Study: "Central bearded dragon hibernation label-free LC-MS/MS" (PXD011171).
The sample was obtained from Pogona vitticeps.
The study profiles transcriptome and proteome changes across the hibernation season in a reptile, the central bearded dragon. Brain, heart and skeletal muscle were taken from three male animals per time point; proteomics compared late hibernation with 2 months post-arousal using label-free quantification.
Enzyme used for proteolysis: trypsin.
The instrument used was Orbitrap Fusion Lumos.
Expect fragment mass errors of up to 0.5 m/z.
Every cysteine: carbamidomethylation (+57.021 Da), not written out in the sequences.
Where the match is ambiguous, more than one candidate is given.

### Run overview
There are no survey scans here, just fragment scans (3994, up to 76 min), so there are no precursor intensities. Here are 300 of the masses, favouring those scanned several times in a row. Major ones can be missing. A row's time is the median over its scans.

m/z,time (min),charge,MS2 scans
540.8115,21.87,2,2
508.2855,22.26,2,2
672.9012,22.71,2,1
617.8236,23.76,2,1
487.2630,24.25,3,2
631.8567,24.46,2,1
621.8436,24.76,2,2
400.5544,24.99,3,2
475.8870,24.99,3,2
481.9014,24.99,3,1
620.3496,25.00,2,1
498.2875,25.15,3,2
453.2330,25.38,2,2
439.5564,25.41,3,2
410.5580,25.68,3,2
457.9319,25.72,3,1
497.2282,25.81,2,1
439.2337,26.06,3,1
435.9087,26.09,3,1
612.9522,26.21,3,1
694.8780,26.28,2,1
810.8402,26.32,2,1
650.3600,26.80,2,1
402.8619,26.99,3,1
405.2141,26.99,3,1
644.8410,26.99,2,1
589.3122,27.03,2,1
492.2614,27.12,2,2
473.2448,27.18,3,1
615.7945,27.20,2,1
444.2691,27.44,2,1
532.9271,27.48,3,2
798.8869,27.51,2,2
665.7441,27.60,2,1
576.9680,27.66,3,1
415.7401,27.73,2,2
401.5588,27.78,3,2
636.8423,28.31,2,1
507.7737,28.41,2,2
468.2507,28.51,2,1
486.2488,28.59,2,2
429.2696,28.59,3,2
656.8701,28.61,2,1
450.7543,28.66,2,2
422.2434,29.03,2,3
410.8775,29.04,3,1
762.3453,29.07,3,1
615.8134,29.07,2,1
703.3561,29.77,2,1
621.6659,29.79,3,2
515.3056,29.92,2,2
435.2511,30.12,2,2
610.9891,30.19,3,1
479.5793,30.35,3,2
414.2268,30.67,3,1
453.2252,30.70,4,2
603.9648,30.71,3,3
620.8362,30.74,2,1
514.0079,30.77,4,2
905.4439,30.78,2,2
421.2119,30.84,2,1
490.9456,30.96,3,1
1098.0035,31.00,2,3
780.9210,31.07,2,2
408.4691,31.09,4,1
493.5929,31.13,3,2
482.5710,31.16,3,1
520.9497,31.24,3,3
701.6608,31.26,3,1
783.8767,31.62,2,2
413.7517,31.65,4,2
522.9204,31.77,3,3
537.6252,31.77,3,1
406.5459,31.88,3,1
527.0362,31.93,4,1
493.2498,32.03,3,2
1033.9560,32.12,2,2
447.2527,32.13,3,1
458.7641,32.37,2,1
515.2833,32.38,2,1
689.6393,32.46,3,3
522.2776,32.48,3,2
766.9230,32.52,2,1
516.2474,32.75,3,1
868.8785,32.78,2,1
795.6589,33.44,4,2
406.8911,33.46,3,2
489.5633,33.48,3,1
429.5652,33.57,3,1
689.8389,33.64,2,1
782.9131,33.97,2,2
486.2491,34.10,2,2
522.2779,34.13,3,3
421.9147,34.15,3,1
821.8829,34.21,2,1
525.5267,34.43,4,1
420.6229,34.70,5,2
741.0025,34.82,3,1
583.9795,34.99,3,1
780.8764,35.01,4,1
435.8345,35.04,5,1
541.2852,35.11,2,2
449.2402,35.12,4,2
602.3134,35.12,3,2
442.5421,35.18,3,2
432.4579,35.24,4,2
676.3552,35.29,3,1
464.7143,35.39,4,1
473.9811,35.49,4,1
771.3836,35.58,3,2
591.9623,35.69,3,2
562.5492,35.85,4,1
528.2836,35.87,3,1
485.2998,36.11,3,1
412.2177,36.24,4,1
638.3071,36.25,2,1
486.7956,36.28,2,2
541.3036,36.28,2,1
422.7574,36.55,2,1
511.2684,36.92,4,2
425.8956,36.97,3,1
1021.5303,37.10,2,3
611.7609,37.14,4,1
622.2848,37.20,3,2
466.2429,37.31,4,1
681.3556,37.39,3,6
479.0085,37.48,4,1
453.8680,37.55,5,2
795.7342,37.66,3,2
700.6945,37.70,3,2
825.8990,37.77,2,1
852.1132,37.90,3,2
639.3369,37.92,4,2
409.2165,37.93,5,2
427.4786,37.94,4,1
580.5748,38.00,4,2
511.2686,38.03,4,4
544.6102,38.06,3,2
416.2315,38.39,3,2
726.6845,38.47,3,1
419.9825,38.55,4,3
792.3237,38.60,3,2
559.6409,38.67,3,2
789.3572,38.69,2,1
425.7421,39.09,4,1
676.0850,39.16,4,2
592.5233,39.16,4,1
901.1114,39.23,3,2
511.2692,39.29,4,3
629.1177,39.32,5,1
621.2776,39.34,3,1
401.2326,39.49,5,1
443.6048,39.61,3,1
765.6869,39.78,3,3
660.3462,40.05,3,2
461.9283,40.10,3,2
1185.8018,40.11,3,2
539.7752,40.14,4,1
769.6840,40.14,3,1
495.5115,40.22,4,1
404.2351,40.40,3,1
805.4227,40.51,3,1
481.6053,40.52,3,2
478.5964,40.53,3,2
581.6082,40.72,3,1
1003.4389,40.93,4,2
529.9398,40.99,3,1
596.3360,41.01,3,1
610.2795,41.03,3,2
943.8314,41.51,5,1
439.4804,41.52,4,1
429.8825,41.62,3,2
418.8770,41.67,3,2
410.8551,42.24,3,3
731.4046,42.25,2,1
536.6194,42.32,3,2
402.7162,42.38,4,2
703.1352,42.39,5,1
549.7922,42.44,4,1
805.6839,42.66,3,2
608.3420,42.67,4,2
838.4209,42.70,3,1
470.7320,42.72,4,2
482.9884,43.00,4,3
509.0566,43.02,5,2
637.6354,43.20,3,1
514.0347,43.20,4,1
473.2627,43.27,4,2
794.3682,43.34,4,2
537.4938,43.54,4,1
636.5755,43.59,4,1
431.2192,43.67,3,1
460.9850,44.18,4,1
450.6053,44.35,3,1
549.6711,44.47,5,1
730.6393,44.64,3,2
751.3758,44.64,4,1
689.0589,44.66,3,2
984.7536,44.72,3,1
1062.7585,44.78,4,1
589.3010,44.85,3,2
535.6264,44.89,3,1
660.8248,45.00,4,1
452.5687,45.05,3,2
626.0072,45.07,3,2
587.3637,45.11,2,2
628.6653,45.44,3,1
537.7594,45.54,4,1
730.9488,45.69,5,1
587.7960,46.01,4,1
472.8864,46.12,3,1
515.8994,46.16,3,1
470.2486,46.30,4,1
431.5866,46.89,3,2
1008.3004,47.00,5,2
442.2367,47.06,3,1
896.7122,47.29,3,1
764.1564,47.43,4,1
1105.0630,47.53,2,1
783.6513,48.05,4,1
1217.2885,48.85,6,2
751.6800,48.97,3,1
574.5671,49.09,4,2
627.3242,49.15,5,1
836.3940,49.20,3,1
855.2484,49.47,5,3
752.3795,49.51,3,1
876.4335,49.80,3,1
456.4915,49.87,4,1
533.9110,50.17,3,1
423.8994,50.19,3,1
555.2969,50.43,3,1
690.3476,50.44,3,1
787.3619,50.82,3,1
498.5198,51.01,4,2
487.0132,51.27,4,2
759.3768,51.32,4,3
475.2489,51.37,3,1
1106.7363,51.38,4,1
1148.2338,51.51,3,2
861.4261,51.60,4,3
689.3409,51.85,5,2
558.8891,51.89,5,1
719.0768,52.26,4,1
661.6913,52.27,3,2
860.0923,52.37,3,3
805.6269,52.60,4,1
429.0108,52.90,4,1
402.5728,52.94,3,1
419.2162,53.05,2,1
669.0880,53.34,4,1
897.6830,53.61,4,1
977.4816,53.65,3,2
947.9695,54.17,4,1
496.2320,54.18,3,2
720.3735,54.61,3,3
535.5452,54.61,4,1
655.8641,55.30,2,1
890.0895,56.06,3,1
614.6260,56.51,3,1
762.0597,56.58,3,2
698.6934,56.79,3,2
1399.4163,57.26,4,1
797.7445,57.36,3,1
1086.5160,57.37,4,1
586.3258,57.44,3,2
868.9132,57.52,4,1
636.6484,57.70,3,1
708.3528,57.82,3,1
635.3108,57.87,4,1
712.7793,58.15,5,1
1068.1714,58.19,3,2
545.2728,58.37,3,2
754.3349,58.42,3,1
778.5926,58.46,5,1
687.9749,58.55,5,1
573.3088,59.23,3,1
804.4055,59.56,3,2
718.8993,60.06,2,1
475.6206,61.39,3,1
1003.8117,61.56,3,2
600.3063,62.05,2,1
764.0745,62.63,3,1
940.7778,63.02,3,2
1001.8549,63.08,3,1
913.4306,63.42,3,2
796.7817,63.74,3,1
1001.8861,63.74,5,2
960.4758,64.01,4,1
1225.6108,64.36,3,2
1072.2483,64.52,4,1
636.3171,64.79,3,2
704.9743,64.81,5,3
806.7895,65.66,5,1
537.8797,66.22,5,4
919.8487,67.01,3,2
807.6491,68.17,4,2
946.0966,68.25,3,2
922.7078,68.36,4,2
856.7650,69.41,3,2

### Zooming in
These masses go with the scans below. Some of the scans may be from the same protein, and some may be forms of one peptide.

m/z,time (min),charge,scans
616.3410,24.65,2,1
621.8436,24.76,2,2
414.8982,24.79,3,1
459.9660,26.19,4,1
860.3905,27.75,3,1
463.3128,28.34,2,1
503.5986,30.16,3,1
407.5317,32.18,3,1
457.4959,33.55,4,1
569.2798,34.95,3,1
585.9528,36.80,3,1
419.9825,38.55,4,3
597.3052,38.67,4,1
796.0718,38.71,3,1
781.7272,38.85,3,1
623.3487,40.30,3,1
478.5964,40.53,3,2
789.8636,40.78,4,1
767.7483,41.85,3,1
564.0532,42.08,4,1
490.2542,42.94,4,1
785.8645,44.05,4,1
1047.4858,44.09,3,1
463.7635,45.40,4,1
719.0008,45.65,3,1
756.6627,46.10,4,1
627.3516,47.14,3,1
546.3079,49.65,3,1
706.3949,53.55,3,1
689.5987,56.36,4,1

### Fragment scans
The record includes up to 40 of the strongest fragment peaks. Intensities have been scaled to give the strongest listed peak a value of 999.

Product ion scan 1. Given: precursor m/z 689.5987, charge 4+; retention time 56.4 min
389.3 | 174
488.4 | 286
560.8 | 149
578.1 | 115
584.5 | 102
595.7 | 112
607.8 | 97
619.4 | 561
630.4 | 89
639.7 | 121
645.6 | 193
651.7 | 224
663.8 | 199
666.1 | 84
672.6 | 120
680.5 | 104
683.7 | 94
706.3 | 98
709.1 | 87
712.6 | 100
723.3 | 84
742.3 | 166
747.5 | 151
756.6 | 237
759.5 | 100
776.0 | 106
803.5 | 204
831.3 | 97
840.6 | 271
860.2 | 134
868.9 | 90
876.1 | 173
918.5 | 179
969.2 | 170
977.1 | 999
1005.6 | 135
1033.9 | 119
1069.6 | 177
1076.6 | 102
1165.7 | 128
Candidates:
#1 M[Oxidation]SPASIAAKHGEEVSPAASDLAMVLTR [very likely]
What each peak is:
mz,ion
389.3,y(3)
488.4,y(4)
619.4,y(5)
803.5,y(7)
918.5,y(8)
1005.6,y(9)
1076.6,y(10)
756.6,b(15)++
840.6,b(17)++
876.1,b(18)++
977.1,b(20)++
1033.9,b(21)++
747.5,b(15)-H2O++

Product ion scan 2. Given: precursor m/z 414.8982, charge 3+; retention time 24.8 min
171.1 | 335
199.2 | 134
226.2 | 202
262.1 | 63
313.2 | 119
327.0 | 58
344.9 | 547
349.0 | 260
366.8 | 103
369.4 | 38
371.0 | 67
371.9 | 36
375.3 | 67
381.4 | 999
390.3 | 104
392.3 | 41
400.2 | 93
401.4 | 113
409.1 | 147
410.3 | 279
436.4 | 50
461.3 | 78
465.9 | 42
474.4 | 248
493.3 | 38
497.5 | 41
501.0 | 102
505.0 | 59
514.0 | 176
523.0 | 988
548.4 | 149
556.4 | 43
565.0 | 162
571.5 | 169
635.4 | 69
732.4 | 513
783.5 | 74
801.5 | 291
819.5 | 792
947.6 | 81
Candidates:
#1 TPPKSPSSAKSR [near certain]
What each peak is:
mz,ion
262.1,y(2)
390.3,y(3)
461.3,y(4)
548.4,y(5)
635.4,y(6)
732.4,y(7)
366.8,y(7)++
819.5,y(8)
410.3,y(8)++
947.6,y(9)
474.4,y(9)++
523.0,y(10)++
349.0,y(10)+++
571.5,y(11)++
381.4,y(11)+++
199.2,b(2)
801.5,y(8)-H2O
401.4,y(8)-H2O++
514.0,y(10)-H2O++
493.3,b(5)-H2O
171.1,a(2)
409.1,prec-H2O+++

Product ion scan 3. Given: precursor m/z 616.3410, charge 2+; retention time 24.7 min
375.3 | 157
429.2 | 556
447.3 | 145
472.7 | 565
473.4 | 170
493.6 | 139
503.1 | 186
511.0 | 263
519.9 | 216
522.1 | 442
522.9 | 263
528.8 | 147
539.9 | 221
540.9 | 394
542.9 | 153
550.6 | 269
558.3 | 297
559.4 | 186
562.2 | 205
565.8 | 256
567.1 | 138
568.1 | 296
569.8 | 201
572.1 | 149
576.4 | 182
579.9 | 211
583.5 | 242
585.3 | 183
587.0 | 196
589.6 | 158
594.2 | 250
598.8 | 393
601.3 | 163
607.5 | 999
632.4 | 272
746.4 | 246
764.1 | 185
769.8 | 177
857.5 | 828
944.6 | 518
Candidates:
#1 TSVSPKGKANSR [near certain]
What each peak is:
mz,ion
447.3,y(4)
632.4,y(6)
857.5,y(8)
944.6,y(9)
472.7,y(9)++
375.3,b(4)
558.3,y(5)-NH3
607.5,prec-H2O++

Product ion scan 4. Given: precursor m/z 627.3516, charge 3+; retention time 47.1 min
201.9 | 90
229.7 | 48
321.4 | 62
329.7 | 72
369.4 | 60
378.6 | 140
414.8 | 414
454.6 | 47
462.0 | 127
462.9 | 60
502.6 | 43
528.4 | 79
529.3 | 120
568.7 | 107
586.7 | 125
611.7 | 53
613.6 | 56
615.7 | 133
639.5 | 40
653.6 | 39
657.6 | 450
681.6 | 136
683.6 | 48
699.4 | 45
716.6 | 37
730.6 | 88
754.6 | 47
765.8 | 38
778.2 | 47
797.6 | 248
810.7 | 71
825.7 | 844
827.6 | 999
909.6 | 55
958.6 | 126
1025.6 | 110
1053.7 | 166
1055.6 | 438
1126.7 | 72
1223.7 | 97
Candidates:
#1 SRLQTAPAPMPDLKNIK [near certain]
What each peak is:
mz,ion
502.6,y(4)
615.7,y(5)
730.6,y(6)
827.6,y(7)
958.6,y(8)
1055.6,y(9)
528.4,y(9)++
1126.7,y(10)
1223.7,y(11)
586.7,b(5)
657.6,b(6)
754.6,b(7)
825.7,b(8)
462.0,b(9)++
1053.7,b(10)

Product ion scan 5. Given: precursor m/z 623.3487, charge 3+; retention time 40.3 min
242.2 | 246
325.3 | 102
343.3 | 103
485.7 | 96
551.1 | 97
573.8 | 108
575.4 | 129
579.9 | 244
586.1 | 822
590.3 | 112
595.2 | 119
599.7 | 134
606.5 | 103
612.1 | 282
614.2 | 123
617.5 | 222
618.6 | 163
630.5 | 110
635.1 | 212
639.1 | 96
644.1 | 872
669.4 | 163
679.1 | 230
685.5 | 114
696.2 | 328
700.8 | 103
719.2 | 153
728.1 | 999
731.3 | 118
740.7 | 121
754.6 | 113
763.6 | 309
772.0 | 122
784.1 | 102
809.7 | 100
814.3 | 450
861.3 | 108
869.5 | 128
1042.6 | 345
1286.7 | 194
Candidates:
#1 LQTAPAPM[Oxidation]PDLKNIKSK [very likely]
What each peak is:
mz,ion
1042.6,y(9)
595.2,y(10)++
1286.7,y(11)
644.1,y(11)++
728.1,y(13)++
485.7,y(13)+++
763.6,y(14)++
814.3,y(15)++
586.1,y(16)+++
242.2,b(2)
343.3,b(3)
861.3,b(16)++
325.3,b(3)-H2O
617.5,prec-H2O+++

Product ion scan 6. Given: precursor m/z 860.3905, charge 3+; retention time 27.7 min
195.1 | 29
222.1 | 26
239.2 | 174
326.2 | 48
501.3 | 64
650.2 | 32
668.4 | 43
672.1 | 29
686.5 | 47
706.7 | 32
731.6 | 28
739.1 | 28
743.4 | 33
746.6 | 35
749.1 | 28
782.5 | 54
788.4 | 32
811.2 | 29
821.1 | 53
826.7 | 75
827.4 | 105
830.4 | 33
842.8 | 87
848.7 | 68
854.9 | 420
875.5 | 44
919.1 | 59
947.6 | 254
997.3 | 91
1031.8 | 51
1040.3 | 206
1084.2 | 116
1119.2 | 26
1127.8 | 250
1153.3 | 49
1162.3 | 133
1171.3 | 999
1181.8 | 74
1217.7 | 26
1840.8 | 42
Candidates:
#1 THSSSSVGSGESSQTRSQSSNPGEAK [very likely]
What each peak is:
mz,ion
501.3,y(5)
739.1,y(14)++
782.5,y(15)++
875.5,y(17)++
919.1,y(18)++
947.6,y(19)++
997.3,y(20)++
1084.2,y(22)++
1127.8,y(23)++
1171.3,y(24)++
239.2,b(2)
326.2,b(3)
743.4,b(8)
830.4,b(9)
1040.3,b(21)++
1181.8,b(24)++
1162.3,y(24)-H2O++
668.4,b(7)-H2O

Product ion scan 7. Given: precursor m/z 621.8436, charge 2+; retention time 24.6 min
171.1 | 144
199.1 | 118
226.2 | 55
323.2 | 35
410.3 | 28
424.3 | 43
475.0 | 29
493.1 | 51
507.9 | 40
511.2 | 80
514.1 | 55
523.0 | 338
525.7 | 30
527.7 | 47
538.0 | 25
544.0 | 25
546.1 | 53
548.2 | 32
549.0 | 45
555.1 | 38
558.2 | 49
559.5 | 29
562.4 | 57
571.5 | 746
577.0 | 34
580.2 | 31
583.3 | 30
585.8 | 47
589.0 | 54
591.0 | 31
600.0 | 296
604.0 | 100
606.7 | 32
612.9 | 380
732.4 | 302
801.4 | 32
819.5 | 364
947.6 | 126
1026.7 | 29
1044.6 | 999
The same neutral mass as scan 2, in a different charge state and at about the same time. The peaks in common include scan 2's b(2), y(5), y(7), y(8), y(8)++, y(9), y(10)++ and y(11)++.
Candidates:
#1 TPPKSPSSAKSR [near certain]
What each peak is:
mz,ion
548.2,y(5)
732.4,y(7)
819.5,y(8)
410.3,y(8)++
947.6,y(9)
1044.6,y(10)
523.0,y(10)++
571.5,y(11)++
199.1,b(2)
424.3,b(4)
511.2,b(5)
801.4,y(8)-H2O
1026.7,y(10)-H2O
171.1,a(2)
612.9,prec-H2O++

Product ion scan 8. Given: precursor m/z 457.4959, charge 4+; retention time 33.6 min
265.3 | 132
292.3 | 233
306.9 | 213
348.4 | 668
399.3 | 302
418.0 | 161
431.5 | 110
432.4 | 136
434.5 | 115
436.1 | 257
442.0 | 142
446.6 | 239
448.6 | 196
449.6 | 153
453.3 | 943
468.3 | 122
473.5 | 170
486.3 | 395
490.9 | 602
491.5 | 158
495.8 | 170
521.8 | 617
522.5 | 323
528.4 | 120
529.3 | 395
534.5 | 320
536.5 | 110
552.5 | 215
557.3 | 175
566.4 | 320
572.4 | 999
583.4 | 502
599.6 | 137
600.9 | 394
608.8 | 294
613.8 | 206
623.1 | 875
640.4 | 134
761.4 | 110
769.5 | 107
Candidates:
#1 IIQTRRPDYTPSHRS [near certain]
What each peak is:
mz,ion
399.3,y(3)
486.3,y(4)
583.4,y(5)
292.3,y(5)++
608.8,y(10)++
534.5,y(13)+++
306.9,b(5)++
490.9,b(8)++
623.1,b(10)++
468.3,y(4)-H2O
572.4,b(9)++ or y(14)+++
453.3,prec-H2O++++

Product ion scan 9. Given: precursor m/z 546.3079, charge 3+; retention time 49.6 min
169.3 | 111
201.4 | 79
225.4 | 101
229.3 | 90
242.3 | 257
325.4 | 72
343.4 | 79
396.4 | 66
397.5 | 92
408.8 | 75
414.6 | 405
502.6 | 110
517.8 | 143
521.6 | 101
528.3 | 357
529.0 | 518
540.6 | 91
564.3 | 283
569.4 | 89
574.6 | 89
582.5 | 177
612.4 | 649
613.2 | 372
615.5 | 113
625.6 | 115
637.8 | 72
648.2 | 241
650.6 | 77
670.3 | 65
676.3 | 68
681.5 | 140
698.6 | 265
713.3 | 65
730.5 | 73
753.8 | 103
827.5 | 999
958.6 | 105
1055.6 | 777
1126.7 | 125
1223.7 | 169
Compared with scan 4, this peptide measures about 243.13 Da lighter. The peaks in common include scan 4's y(5), y(6), y(7), y(8), y(9), y(9)++, y(10) and y(11). Moved by the same mass: that scan's b(5) to 343.4 (b(3) here), b(8) to 582.5 (b(6) here).
Candidates:
#1 LQTAPAPMPDLKNIK [near certain]
What each peak is:
mz,ion
502.6,y(4)
615.5,y(5)
730.5,y(6)
827.5,y(7)
414.6,y(7)++
958.6,y(8)
1055.6,y(9)
528.3,y(9)++
1126.7,y(10)
1223.7,y(11)
612.4,y(11)++
408.8,y(11)+++
648.2,y(12)++
698.6,y(13)++
343.4,b(3)
582.5,b(6)
713.3,y(6)-NH3
753.8,y(14)-H2O++
325.4,b(3)-H2O
396.4,b(4)-H2O
242.3,b(2) or y(2)-H2O
564.3,y(10)++ or b(6)-H2O
540.6,prec-H2O+++

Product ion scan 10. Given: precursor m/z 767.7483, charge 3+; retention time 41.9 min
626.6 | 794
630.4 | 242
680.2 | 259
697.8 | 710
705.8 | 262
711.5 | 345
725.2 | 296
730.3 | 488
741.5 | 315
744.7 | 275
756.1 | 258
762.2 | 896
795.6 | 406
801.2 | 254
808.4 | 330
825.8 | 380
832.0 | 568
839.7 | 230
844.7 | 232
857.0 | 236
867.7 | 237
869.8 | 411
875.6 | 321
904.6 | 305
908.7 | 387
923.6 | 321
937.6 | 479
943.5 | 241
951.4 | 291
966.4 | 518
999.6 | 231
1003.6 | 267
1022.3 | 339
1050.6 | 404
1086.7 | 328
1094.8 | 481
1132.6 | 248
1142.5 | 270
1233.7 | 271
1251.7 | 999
Candidates:
#1 IGSLDNITHVPGGGNKKIESHK [very likely]
What each peak is:
mz,ion
741.5,y(6)
869.8,y(7)
1251.7,y(12)
626.6,y(12)++
744.7,y(14)++
908.7,y(17)++
1094.8,y(21)++
730.3,y(21)+++
951.4,b(9)
1050.6,b(10)
966.4,y(18)++ or b(19)++
1233.7,y(12)-H2O or a(13)

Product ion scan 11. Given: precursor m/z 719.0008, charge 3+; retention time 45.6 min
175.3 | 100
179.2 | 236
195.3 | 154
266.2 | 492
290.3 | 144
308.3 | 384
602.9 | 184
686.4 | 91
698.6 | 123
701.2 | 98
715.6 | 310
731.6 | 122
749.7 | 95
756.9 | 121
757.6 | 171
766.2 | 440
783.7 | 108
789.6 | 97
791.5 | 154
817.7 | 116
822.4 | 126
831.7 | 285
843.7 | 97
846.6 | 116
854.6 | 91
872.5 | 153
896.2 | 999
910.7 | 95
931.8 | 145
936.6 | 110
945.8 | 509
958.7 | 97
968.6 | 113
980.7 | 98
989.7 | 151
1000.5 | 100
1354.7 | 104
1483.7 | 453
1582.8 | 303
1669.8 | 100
Candidates:
#1 HGIPEAADVRGTPQTMEVSC [near certain]
What each peak is:
mz,ion
179.2,y(1)
266.2,y(2)
854.6,y(7)
195.3,b(2)
308.3,b(3)
791.5,b(8)
602.9,b(12)++
715.6,b(14)++
766.2,b(15)++
831.7,b(16)++
896.2,b(17)++
945.8,b(18)++
731.6,y(13)-H2O++
290.3,b(3)-H2O
872.5,b(9)-H2O
936.6,b(18)-H2O++

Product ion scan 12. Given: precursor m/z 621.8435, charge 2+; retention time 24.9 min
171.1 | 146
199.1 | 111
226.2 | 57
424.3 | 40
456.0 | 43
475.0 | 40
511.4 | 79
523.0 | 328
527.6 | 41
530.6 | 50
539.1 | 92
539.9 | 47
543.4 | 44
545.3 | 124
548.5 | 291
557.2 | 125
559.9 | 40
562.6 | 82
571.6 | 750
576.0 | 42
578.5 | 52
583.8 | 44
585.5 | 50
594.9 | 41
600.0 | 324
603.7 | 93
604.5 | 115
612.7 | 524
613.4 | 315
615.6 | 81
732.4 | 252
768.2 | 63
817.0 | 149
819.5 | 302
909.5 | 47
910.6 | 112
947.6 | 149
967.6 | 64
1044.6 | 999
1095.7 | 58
The same precursor as scan 7 and at about the same time. The peaks in common include that scan's b(5), y(5), y(7), y(8), y(9), y(10), y(10)++ and y(11)++.
Candidates:
#1 TPPKSPSSAKSR [near certain]
What each peak is:
mz,ion
548.5,y(5)
732.4,y(7)
819.5,y(8)
947.6,y(9)
1044.6,y(10)
523.0,y(10)++
571.6,y(11)++
199.1,b(2)
424.3,b(4)
511.4,b(5)
562.6,y(11)-H2O++
171.1,a(2)
612.7,prec-H2O++

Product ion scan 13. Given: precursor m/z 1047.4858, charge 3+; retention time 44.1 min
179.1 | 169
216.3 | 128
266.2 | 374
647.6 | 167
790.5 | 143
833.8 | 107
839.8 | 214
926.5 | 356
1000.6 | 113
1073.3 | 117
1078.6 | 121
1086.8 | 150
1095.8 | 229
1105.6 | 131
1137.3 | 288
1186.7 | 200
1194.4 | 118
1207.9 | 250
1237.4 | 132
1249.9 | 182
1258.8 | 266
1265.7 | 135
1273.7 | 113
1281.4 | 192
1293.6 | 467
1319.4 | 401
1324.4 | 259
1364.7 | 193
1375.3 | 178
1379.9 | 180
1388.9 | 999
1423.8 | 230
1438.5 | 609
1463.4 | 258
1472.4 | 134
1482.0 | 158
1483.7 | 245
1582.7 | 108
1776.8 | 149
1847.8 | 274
Against scan 11, this peptide measures about 985.45 Da heavier. Recurring here: scan 11's y(1) and y(2). Moved by the same mass, divided by the ion's charge: that scan's b(3) to 1293.6 (b(13) here), b(8) to 1776.8 (b(18) here), b(12)++ to 1095.8 (b(22)++ here), b(14)++ to 1207.9 (b(24)++ here), b(15)++ to 1258.8 (b(25)++ here).
Candidates:
#1 SQSSNPGEAKHGIPEAADVRGTPQTMEVSC [very likely]
What each peak is:
mz,ion
179.1,y(1)
266.2,y(2)
1364.7,y(12)
1847.8,y(17)
1319.4,y(25)++
1463.4,y(28)++
216.3,b(2)
1293.6,b(13)
647.6,b(13)++
1776.8,b(18)
1095.8,b(22)++
1207.9,b(24)++
1258.8,b(25)++
839.8,b(25)+++
1324.4,b(26)++
1388.9,b(27)++
926.5,b(27)+++
1438.5,b(28)++
1482.0,b(29)++
1000.6,y(19)-H2O++
1105.6,b(11)-H2O
1086.8,b(22)-H2O++
1379.9,b(27)-H2O++
1265.7,y(11) or a(13)

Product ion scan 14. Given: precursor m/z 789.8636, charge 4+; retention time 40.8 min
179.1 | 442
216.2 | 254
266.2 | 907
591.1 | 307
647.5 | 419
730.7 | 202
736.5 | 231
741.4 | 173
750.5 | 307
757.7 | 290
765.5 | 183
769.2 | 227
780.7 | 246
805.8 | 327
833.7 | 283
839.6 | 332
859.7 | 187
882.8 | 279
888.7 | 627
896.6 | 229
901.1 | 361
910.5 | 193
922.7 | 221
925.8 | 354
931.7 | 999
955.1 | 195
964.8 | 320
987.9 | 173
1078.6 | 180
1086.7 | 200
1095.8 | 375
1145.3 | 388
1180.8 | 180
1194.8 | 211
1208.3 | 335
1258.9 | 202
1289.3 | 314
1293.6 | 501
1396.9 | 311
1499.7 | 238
Against scan 13, the neutral mass is about 15.99 Da heavier. Recurring here: scan 13's b(13), b(13)++, b(22)++, b(24)++, b(25)++, b(25)+++, y(1) and y(2). Moved by the same mass, divided by the ion's charge: scan 13's b(27)++ to 1396.9, b(27)+++ to 931.7.
Candidates:
#1 SQSSNPGEAKHGIPEAADVRGTPQTM[Oxidation]EVSC [very likely]
What each peak is:
mz,ion
179.1,y(1)
266.2,y(2)
216.2,b(2)
1180.8,b(12)
591.1,b(12)++
1293.6,b(13)
647.5,b(13)++
1095.8,b(22)++
730.7,b(22)+++
1208.3,b(24)++
805.8,b(24)+++
1258.9,b(25)++
839.6,b(25)+++
1396.9,b(27)++
931.7,b(27)+++
964.8,b(28)+++
888.7,b(26)+++ or b(18)++

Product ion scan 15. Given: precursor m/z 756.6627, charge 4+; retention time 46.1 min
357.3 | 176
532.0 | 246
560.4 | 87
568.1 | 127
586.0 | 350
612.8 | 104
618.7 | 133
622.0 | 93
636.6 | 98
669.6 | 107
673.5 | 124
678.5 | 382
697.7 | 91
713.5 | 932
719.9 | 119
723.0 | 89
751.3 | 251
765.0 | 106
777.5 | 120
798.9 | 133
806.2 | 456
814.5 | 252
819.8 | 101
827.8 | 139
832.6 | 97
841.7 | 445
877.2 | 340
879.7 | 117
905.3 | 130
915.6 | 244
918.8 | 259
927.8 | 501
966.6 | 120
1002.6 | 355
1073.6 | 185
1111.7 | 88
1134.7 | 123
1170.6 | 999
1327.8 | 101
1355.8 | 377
Candidates:
#1 MIQTKRPASTAGLPTGAATPASTTPGVATIR [very likely]
What each peak is:
mz,ion
713.5,y(7)
357.3,y(7)++
814.5,y(8)
915.6,y(9)
1002.6,y(10)
1073.6,y(11)
1170.6,y(12)
586.0,y(12)++
636.6,y(13)++
622.0,b(12)++
1355.8,b(13)
678.5,b(13)++
806.2,b(16)++
841.7,b(17)++
877.2,b(18)++
927.8,b(19)++
618.7,b(19)+++
832.6,b(17)-H2O++
1327.8,a(13)
777.5,b(15)++ or y(17)-H2O++

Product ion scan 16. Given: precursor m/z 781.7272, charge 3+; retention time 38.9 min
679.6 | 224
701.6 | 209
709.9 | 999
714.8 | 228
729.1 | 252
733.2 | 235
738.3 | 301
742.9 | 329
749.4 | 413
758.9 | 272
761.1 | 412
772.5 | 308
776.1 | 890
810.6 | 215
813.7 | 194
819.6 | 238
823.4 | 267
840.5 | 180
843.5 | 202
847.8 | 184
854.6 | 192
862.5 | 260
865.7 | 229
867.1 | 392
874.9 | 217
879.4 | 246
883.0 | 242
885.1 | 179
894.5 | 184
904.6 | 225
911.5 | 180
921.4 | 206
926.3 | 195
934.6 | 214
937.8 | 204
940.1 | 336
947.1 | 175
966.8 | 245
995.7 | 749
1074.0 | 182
Candidates:
#1 TDHGAEIVYKSPTVSGDASPRR [very likely]
What each peak is:
mz,ion
701.6,y(6)
679.6,y(13)++
761.1,y(14)++
810.6,y(15)++
867.1,y(16)++
995.7,y(19)++
709.9,y(20)+++
823.4,b(8)
879.4,b(17)++
776.1,prec-H2O+++

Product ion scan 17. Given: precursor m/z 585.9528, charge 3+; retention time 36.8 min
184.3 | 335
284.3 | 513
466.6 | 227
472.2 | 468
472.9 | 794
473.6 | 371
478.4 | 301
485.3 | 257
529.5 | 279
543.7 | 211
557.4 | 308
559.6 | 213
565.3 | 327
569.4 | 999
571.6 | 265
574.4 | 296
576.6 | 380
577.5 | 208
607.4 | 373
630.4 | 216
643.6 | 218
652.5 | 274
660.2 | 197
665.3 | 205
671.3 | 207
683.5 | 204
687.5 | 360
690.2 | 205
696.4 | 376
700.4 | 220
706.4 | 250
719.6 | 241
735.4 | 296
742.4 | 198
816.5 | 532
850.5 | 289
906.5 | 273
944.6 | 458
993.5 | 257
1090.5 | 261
Candidates:
#1 RWEPPPSGNQETTTR [near certain]
What each peak is:
mz,ion
478.4,y(4)
607.4,y(5)
735.4,y(6)
906.5,y(8)
993.5,y(9)
1090.5,y(10)
472.2,b(3)
569.4,b(4)
850.5,b(7)
690.2,b(12)++

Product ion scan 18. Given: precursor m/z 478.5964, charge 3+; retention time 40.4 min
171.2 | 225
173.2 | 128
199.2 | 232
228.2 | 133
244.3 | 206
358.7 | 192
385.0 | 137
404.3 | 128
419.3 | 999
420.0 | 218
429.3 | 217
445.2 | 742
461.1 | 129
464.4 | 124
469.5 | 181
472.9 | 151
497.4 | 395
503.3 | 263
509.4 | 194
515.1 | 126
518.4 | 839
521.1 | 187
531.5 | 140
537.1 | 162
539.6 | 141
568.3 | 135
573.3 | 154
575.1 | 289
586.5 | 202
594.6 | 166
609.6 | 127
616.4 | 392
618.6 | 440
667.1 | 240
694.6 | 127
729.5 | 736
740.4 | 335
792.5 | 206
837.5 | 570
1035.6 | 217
Candidates:
#1 TPSLPTPPNREPK [near certain]
What each peak is:
mz,ion
244.3,y(2)
740.4,y(6)
837.5,y(7)
419.3,y(7)++
1035.6,y(9)
518.4,y(9)++
575.1,y(10)++
618.6,y(11)++
667.1,y(12)++
445.2,y(12)+++
199.2,b(2)
531.5,b(10)++
509.4,y(9)-H2O++
609.6,y(11)-H2O++
171.2,a(2)
472.9,prec-H2O+++

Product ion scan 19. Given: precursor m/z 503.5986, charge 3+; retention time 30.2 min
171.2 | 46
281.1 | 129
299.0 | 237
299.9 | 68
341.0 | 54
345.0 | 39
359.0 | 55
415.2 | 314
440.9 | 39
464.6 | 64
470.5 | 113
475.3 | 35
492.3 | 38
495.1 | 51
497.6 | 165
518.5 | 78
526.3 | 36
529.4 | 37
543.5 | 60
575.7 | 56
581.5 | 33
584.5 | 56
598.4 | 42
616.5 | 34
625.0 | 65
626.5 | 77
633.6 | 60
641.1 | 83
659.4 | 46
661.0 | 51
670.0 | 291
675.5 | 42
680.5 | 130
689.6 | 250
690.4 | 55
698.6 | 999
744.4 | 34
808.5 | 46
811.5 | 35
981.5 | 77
Candidates:
#1 IGSTDNLKHQPGGGK [near certain]
What each peak is:
mz,ion
415.2,y(5)
543.5,y(6)
680.5,y(7)
808.5,y(8)
518.5,y(10)++
626.5,y(12)++
670.0,y(13)++
698.6,y(14)++
171.2,b(2)
625.0,b(12)++
526.3,y(6)-NH3
689.6,y(14)-H2O++
811.5,b(8)-H2O
497.6,prec-H2O+++

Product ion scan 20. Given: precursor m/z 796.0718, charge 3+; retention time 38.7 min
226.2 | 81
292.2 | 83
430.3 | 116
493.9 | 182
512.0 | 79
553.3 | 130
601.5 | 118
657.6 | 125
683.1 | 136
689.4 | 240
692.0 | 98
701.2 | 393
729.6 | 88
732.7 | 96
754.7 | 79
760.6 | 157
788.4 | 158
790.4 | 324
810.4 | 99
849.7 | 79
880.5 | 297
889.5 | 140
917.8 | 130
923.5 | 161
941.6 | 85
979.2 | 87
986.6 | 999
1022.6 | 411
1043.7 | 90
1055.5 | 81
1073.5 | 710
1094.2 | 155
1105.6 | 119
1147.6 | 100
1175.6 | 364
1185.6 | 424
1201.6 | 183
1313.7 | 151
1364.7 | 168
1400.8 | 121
Candidates:
#1 AKTDHGAEIVYKSPTVSGDASPR [near certain]
What each peak is:
mz,ion
430.3,y(4)
689.4,y(7)
788.4,y(8)
889.5,y(9)
986.6,y(10)
493.9,y(10)++
1073.5,y(11)
1201.6,y(12)
601.5,y(12)++
1364.7,y(13)
683.1,y(13)++
732.7,y(14)++
917.8,y(18)++
1043.7,y(20)++
1094.2,y(21)++
553.3,b(5)
810.4,b(8)
923.5,b(9)
1022.6,b(10)
512.0,b(10)++
1185.6,b(11)
1313.7,b(12)
657.6,b(12)++
1400.8,b(13)
701.2,b(13)++
849.7,b(16)++
979.2,b(19)++
1055.5,y(11)-H2O
692.0,b(13)-H2O++
790.4,prec-H2O+++

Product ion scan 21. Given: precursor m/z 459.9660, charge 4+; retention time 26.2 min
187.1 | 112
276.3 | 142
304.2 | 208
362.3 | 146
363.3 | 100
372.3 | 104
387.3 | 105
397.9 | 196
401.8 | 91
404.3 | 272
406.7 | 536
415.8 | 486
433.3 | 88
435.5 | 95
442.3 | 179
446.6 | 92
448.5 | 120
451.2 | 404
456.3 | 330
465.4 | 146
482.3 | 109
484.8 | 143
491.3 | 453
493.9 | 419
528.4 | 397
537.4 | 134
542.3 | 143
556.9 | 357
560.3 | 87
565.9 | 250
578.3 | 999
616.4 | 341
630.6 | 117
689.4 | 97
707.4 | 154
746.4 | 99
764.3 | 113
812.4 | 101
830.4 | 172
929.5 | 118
Candidates:
#1 SRTHSSSSVGSGESSQTR [near certain]
What each peak is:
mz,ion
276.3,y(2)
404.3,y(3)
491.3,y(4)
578.3,y(5)
707.4,y(6)
764.3,y(7)
482.3,b(4)
372.3,b(7)++
830.4,b(8)
415.8,b(8)++
929.5,b(9)
465.4,b(9)++
493.9,b(10)++
537.4,b(11)++
565.9,b(12)++
630.6,b(13)++
387.3,y(3)-NH3
560.3,y(5)-H2O
689.4,y(6)-H2O
746.4,y(7)-H2O
812.4,b(8)-H2O
484.8,b(10)-H2O++
528.4,b(11)-H2O++
556.9,b(12)-H2O++

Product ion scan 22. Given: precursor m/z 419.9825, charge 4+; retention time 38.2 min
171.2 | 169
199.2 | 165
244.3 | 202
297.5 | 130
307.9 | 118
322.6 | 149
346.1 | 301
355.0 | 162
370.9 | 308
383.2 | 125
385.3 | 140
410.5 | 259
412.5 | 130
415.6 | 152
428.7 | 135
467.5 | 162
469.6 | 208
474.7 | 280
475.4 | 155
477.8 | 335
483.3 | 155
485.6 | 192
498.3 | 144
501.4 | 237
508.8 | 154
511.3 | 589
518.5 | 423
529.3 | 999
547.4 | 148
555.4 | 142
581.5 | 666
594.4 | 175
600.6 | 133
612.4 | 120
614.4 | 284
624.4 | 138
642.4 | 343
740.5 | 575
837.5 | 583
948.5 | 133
Relative to scan 18, this peptide measures about 243.13 Da heavier. Shared peaks include that scan's y(6), y(7) and y(9)++.
Candidates:
#1 SRTPSLPTPPNREPK [near certain]
What each peak is:
mz,ion
740.5,y(6)
837.5,y(7)
518.5,y(9)++
346.1,y(9)+++
642.4,b(6)
624.4,b(6)-H2O
508.8,b(10)-H2O++
614.4,a(6)
244.3,y(2) or b(2)
469.6,b(9)++ or y(8)++
529.3,y(4) or b(5)
415.6,prec-H2O++++

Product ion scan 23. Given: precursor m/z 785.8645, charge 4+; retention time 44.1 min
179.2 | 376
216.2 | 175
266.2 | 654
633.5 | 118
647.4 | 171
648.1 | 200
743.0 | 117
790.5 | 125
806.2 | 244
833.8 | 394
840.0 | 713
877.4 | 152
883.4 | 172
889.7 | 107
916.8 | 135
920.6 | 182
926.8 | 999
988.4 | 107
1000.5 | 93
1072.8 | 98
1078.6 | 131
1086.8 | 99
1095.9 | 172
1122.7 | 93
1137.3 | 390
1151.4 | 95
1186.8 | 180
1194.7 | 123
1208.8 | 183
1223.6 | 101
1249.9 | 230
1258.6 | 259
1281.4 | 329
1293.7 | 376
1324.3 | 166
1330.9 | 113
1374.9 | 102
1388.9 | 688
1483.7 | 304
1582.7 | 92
Same neutral mass as scan 13, in a different charge state and at about the same time. Shared peaks include scan 13's b(13), b(13)++, b(22)++, b(25)++, b(26)++, b(27)++, y(1) and y(2).
Candidates:
#1 SQSSNPGEAKHGIPEAADVRGTPQTMEVSC [very likely]
What each peak is:
mz,ion
179.2,y(1)
266.2,y(2)
633.5,y(11)++
216.2,b(2)
1293.7,b(13)
647.4,b(13)++
1095.9,b(22)++
806.2,b(24)+++
1258.6,b(25)++
1324.3,b(26)++
883.4,b(26)+++
1388.9,b(27)++
988.4,b(29)+++
1000.5,y(19)-H2O++
1086.8,b(22)-H2O++
1249.9,b(25)-H2O++

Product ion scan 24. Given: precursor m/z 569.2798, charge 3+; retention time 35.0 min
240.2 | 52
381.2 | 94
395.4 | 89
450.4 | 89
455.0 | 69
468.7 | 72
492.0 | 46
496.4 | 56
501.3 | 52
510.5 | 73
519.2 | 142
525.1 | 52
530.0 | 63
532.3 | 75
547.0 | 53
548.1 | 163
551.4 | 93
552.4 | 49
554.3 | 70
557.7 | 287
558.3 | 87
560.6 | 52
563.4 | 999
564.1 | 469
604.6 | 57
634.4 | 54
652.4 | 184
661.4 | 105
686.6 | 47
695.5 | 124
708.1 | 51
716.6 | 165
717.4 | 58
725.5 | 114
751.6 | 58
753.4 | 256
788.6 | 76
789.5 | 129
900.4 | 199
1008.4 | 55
Candidates:
#1 QKQNLGHFTSDTSSR [near certain]
What each peak is:
mz,ion
450.4,y(4)
652.4,y(6)
753.4,y(7)
900.4,y(8)
548.1,y(10)++
604.6,y(11)++
661.4,y(12)++
725.5,y(13)++
789.5,y(14)++
634.4,y(6)-H2O
510.5,y(9)-H2O++
716.6,y(13)-H2O++
240.2,b(2)-NH3
519.2,y(9)++ or b(9)-H2O++
563.4,prec-H2O+++

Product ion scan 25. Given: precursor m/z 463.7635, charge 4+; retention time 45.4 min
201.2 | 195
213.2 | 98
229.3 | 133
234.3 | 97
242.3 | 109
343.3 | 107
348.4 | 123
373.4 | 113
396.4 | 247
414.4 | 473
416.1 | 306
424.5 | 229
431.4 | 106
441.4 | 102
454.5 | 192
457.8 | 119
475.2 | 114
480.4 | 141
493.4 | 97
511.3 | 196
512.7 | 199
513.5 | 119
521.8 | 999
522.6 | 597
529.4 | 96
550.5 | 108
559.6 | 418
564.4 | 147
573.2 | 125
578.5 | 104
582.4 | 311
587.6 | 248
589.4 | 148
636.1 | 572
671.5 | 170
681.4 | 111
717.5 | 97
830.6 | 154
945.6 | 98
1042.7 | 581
Against scan 5, this peptide measures about 16.00 Da lighter. The peaks in common include scan 5's b(2), b(3) and y(9). Shifted by that mass, divided by the ion's charge: scan 5's y(10)++ to 587.6, y(11)++ to 636.1, y(13)+++ to 480.4.
Candidates:
#1 LQTAPAPMPDLKNIKSK [near certain]
What each peak is:
mz,ion
234.3,y(2)
475.2,y(4)
589.4,y(5)
717.5,y(6)
830.6,y(7)
416.1,y(7)++
945.6,y(8)
1042.7,y(9)
521.8,y(9)++
348.4,y(9)+++
587.6,y(10)++
636.1,y(11)++
424.5,y(11)+++
671.5,y(12)++
480.4,y(13)+++
242.3,b(2)
343.3,b(3)
414.4,b(4)
511.3,b(5)
582.4,b(6)
454.5,b(9)++
578.5,y(10)-H2O++
493.4,b(5)-H2O
564.4,b(6)-H2O
559.6,b(11)-H2O++

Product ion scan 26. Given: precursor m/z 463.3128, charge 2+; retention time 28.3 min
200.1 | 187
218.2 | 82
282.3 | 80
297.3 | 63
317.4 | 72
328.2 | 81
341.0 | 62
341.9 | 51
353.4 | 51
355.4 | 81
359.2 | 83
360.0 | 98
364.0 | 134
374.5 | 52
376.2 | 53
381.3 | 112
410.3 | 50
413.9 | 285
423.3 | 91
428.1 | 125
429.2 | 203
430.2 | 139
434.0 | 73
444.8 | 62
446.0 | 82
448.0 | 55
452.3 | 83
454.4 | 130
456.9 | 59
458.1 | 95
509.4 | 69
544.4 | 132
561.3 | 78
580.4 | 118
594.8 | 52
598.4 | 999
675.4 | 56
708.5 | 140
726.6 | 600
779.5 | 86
Candidates:
#1 AKKPAIVAK [near certain]
What each peak is:
mz,ion
218.2,y(2)
317.4,y(3)
598.4,y(6)
726.6,y(7)
364.0,y(7)++
428.1,y(8)++
200.1,b(2)
328.2,b(3)
708.5,b(7)
779.5,b(8)
580.4,y(6)-H2O
454.4,prec-H2O++

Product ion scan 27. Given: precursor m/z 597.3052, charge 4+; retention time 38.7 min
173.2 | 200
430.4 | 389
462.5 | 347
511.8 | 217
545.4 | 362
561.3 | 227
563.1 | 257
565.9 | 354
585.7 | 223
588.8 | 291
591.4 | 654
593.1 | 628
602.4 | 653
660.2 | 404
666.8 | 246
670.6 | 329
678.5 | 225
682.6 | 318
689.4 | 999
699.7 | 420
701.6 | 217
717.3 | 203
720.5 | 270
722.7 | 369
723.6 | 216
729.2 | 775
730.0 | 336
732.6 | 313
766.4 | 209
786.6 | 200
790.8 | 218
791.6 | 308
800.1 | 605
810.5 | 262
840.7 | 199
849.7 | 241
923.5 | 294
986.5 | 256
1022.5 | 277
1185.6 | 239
The same neutral mass as scan 20, at another charge and at about the same time. Shared peaks include scan 20's b(10), b(10)++, b(11), b(16)++, y(4), y(7), y(10) and y(14)++.
Candidates:
#1 AKTDHGAEIVYKSPTVSGDASPR [near certain]
What each peak is:
mz,ion
430.4,y(4)
545.4,y(5)
602.4,y(6)
689.4,y(7)
986.5,y(10)
732.6,y(14)++
810.5,b(8)
923.5,b(9)
462.5,b(9)++
1022.5,b(10)
511.8,b(10)++
1185.6,b(11)
800.1,b(15)++
849.7,b(16)++
840.7,b(16)-H2O++

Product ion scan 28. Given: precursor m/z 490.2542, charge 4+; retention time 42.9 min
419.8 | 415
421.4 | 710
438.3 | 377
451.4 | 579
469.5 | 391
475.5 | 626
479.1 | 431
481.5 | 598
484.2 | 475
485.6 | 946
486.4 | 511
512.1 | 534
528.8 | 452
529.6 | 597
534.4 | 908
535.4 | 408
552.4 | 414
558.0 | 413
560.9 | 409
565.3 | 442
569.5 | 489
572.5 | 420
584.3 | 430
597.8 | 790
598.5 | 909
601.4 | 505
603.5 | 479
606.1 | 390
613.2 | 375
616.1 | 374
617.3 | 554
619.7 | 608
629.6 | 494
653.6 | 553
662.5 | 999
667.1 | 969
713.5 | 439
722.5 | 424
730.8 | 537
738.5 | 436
Candidates:
#1 RYTLTEGDFHHLKNAR [near certain]
What each peak is:
mz,ion
601.4,y(5)
738.5,y(6)
512.1,y(8)++
569.5,y(9)++
662.5,y(11)++
421.4,b(3)
534.4,b(4)
535.4,b(4) 13C

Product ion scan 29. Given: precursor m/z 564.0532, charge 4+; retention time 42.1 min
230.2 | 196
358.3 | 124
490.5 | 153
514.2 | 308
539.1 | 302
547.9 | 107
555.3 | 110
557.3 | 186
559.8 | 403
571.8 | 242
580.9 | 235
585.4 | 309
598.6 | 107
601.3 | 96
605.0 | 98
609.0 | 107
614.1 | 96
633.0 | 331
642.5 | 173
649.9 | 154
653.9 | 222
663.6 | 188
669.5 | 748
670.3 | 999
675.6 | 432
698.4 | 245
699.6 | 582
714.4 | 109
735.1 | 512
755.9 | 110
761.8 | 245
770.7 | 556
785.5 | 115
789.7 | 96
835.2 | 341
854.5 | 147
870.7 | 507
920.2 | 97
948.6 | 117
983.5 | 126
Candidates: unidentified

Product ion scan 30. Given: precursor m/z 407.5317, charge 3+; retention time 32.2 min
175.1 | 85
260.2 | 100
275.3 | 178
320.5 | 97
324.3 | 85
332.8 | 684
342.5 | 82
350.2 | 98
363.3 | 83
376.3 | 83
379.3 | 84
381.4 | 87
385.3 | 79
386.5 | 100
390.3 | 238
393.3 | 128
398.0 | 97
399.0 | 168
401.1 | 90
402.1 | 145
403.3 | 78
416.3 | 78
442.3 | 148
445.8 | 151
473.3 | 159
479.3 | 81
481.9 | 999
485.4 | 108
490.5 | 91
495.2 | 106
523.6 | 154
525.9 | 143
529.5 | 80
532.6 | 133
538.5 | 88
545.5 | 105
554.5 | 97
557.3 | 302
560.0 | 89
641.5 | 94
Candidates:
#1 RGLDDDRMSR [near certain]
What each peak is:
mz,ion
175.1,y(1)
393.3,y(3)
332.8,y(5)++
390.3,y(6)++
442.3,b(4)
557.3,b(5)

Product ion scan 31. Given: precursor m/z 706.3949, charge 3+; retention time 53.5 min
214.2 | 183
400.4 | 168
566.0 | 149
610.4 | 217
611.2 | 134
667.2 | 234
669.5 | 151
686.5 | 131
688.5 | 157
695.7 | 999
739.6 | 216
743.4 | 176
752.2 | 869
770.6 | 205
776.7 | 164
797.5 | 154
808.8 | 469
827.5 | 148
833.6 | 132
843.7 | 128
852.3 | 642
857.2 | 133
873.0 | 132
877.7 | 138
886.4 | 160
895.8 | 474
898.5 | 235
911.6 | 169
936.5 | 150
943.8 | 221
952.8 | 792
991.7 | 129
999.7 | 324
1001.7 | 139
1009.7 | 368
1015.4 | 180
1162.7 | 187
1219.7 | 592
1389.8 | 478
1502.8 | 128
Candidates:
#1 VNNSSLIGIGYTQTLRPGVK [near certain]
What each peak is:
mz,ion
400.4,y(4)
669.5,y(6)
770.6,y(7)
999.7,y(9)
1162.7,y(10)
667.2,y(12)++
1389.8,y(13)
695.7,y(13)++
1502.8,y(14)
752.2,y(14)++
808.8,y(15)++
852.3,y(16)++
895.8,y(17)++
952.8,y(18)++
1009.7,y(19)++
214.2,b(2)
936.5,b(18)++
686.5,y(13)-H2O++
943.8,y(18)-H2O++
610.4,y(11)++ or b(12)++
898.5,b(9) or y(8)
1219.7,y(11) or b(12)

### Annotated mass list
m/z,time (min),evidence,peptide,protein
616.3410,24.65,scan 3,TSVSPKGKANSR,NUMA1
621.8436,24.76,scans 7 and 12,TPPKSPSSAKSR,Microtubule-associated protein (A0ABM5GRP7)
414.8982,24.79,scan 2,TPPKSPSSAKSR,Microtubule-associated protein (A0ABM5GRP7)
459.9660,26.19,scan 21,SRTHSSSSVGSGESSQTR,NDRG3
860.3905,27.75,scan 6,THSSSSVGSGESSQTRSQSSNPGEAK,NDRG3
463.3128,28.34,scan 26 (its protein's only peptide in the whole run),AKKPAIVAK,EEF1B2 (rests on one peptide)
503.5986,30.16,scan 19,IGSTDNLKHQPGGGK,Microtubule-associated protein (A0ABM5GRP7)
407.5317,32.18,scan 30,RGLDDDRMSR,EIF3A
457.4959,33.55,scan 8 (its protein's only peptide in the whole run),IIQTRRPDYTPSHRS,RCAN1 (rests on one peptide)
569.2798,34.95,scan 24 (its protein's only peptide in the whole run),QKQNLGHFTSDTSSR,TMEFF1 (rests on one peptide)
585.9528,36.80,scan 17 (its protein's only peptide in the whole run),RWEPPPSGNQETTTR,TOMM34 (rests on one peptide)
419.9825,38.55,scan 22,SRTPSLPTPPNREPK,Microtubule-associated protein (A0ABM5GRP7)
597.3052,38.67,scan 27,AKTDHGAEIVYKSPTVSGDASPR,Microtubule-associated protein (A0ABM5GRP7)
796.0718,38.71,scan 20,AKTDHGAEIVYKSPTVSGDASPR,Microtubule-associated protein (A0ABM5GRP7)
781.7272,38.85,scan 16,TDHGAEIVYKSPTVSGDASPRR,Microtubule-associated protein (A0ABM5GRP7)
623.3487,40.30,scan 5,LQTAPAPM[Oxidation]PDLKNIKSK,Microtubule-associated protein (A0ABM5GRP7)
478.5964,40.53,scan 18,TPSLPTPPNREPK,Microtubule-associated protein (A0ABM5GRP7)
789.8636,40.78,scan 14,SQSSNPGEAKHGIPEAADVRGTPQTM[Oxidation]EVSC,NDRG3
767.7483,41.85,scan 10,IGSLDNITHVPGGGNKKIESHK,Microtubule-associated protein (A0ABM5GRP7)
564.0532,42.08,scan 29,unknown,-
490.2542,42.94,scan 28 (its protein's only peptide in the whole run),RYTLTEGDFHHLKNAR,CBARP (rests on one peptide)
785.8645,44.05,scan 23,SQSSNPGEAKHGIPEAADVRGTPQTMEVSC,NDRG3
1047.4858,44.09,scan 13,SQSSNPGEAKHGIPEAADVRGTPQTMEVSC,NDRG3
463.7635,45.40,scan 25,LQTAPAPMPDLKNIKSK,Microtubule-associated protein (A0ABM5GRP7)
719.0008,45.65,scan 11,HGIPEAADVRGTPQTMEVSC,NDRG3
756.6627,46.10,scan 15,MIQTKRPASTAGLPTGAATPASTTPGVATIR,MTSS2
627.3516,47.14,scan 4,SRLQTAPAPMPDLKNIK,Microtubule-associated protein (A0ABM5GRP7)
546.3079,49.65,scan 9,LQTAPAPMPDLKNIK,Microtubule-associated protein (A0ABM5GRP7)
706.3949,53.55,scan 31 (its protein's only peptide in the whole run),VNNSSLIGIGYTQTLRPGVK,VDAC2 (rests on one peptide)
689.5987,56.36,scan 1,M[Oxidation]SPASIAAKHGEEVSPAASDLAMVLTR,MTSS2

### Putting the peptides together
- Scans 1 and 15: 2 peptides of Protein MTSS 2 isoform X1 (MTSS2, A0ABM5ETM4). These scans cover residues 393-419 and 496-526 of its 713 residues.
- Scans 2, 4, 5, 7, 9, 10, 12, 16, 18, 19, 20, 22, 25 and 27: 10 peptides of Microtubule-associated protein (LOC110082048, A0ABM5GRP7). These scans cover residues 402-416, 423-466, 546-567 and 576-599 of its 633 residues.
- Scans 6, 11, 13, 14, 21 and 23: 4 peptides of Protein NDRG3 isoform X1 (NDRG3, A0A6J0ST60). These scans cover residues 340-387 of its 387 residues.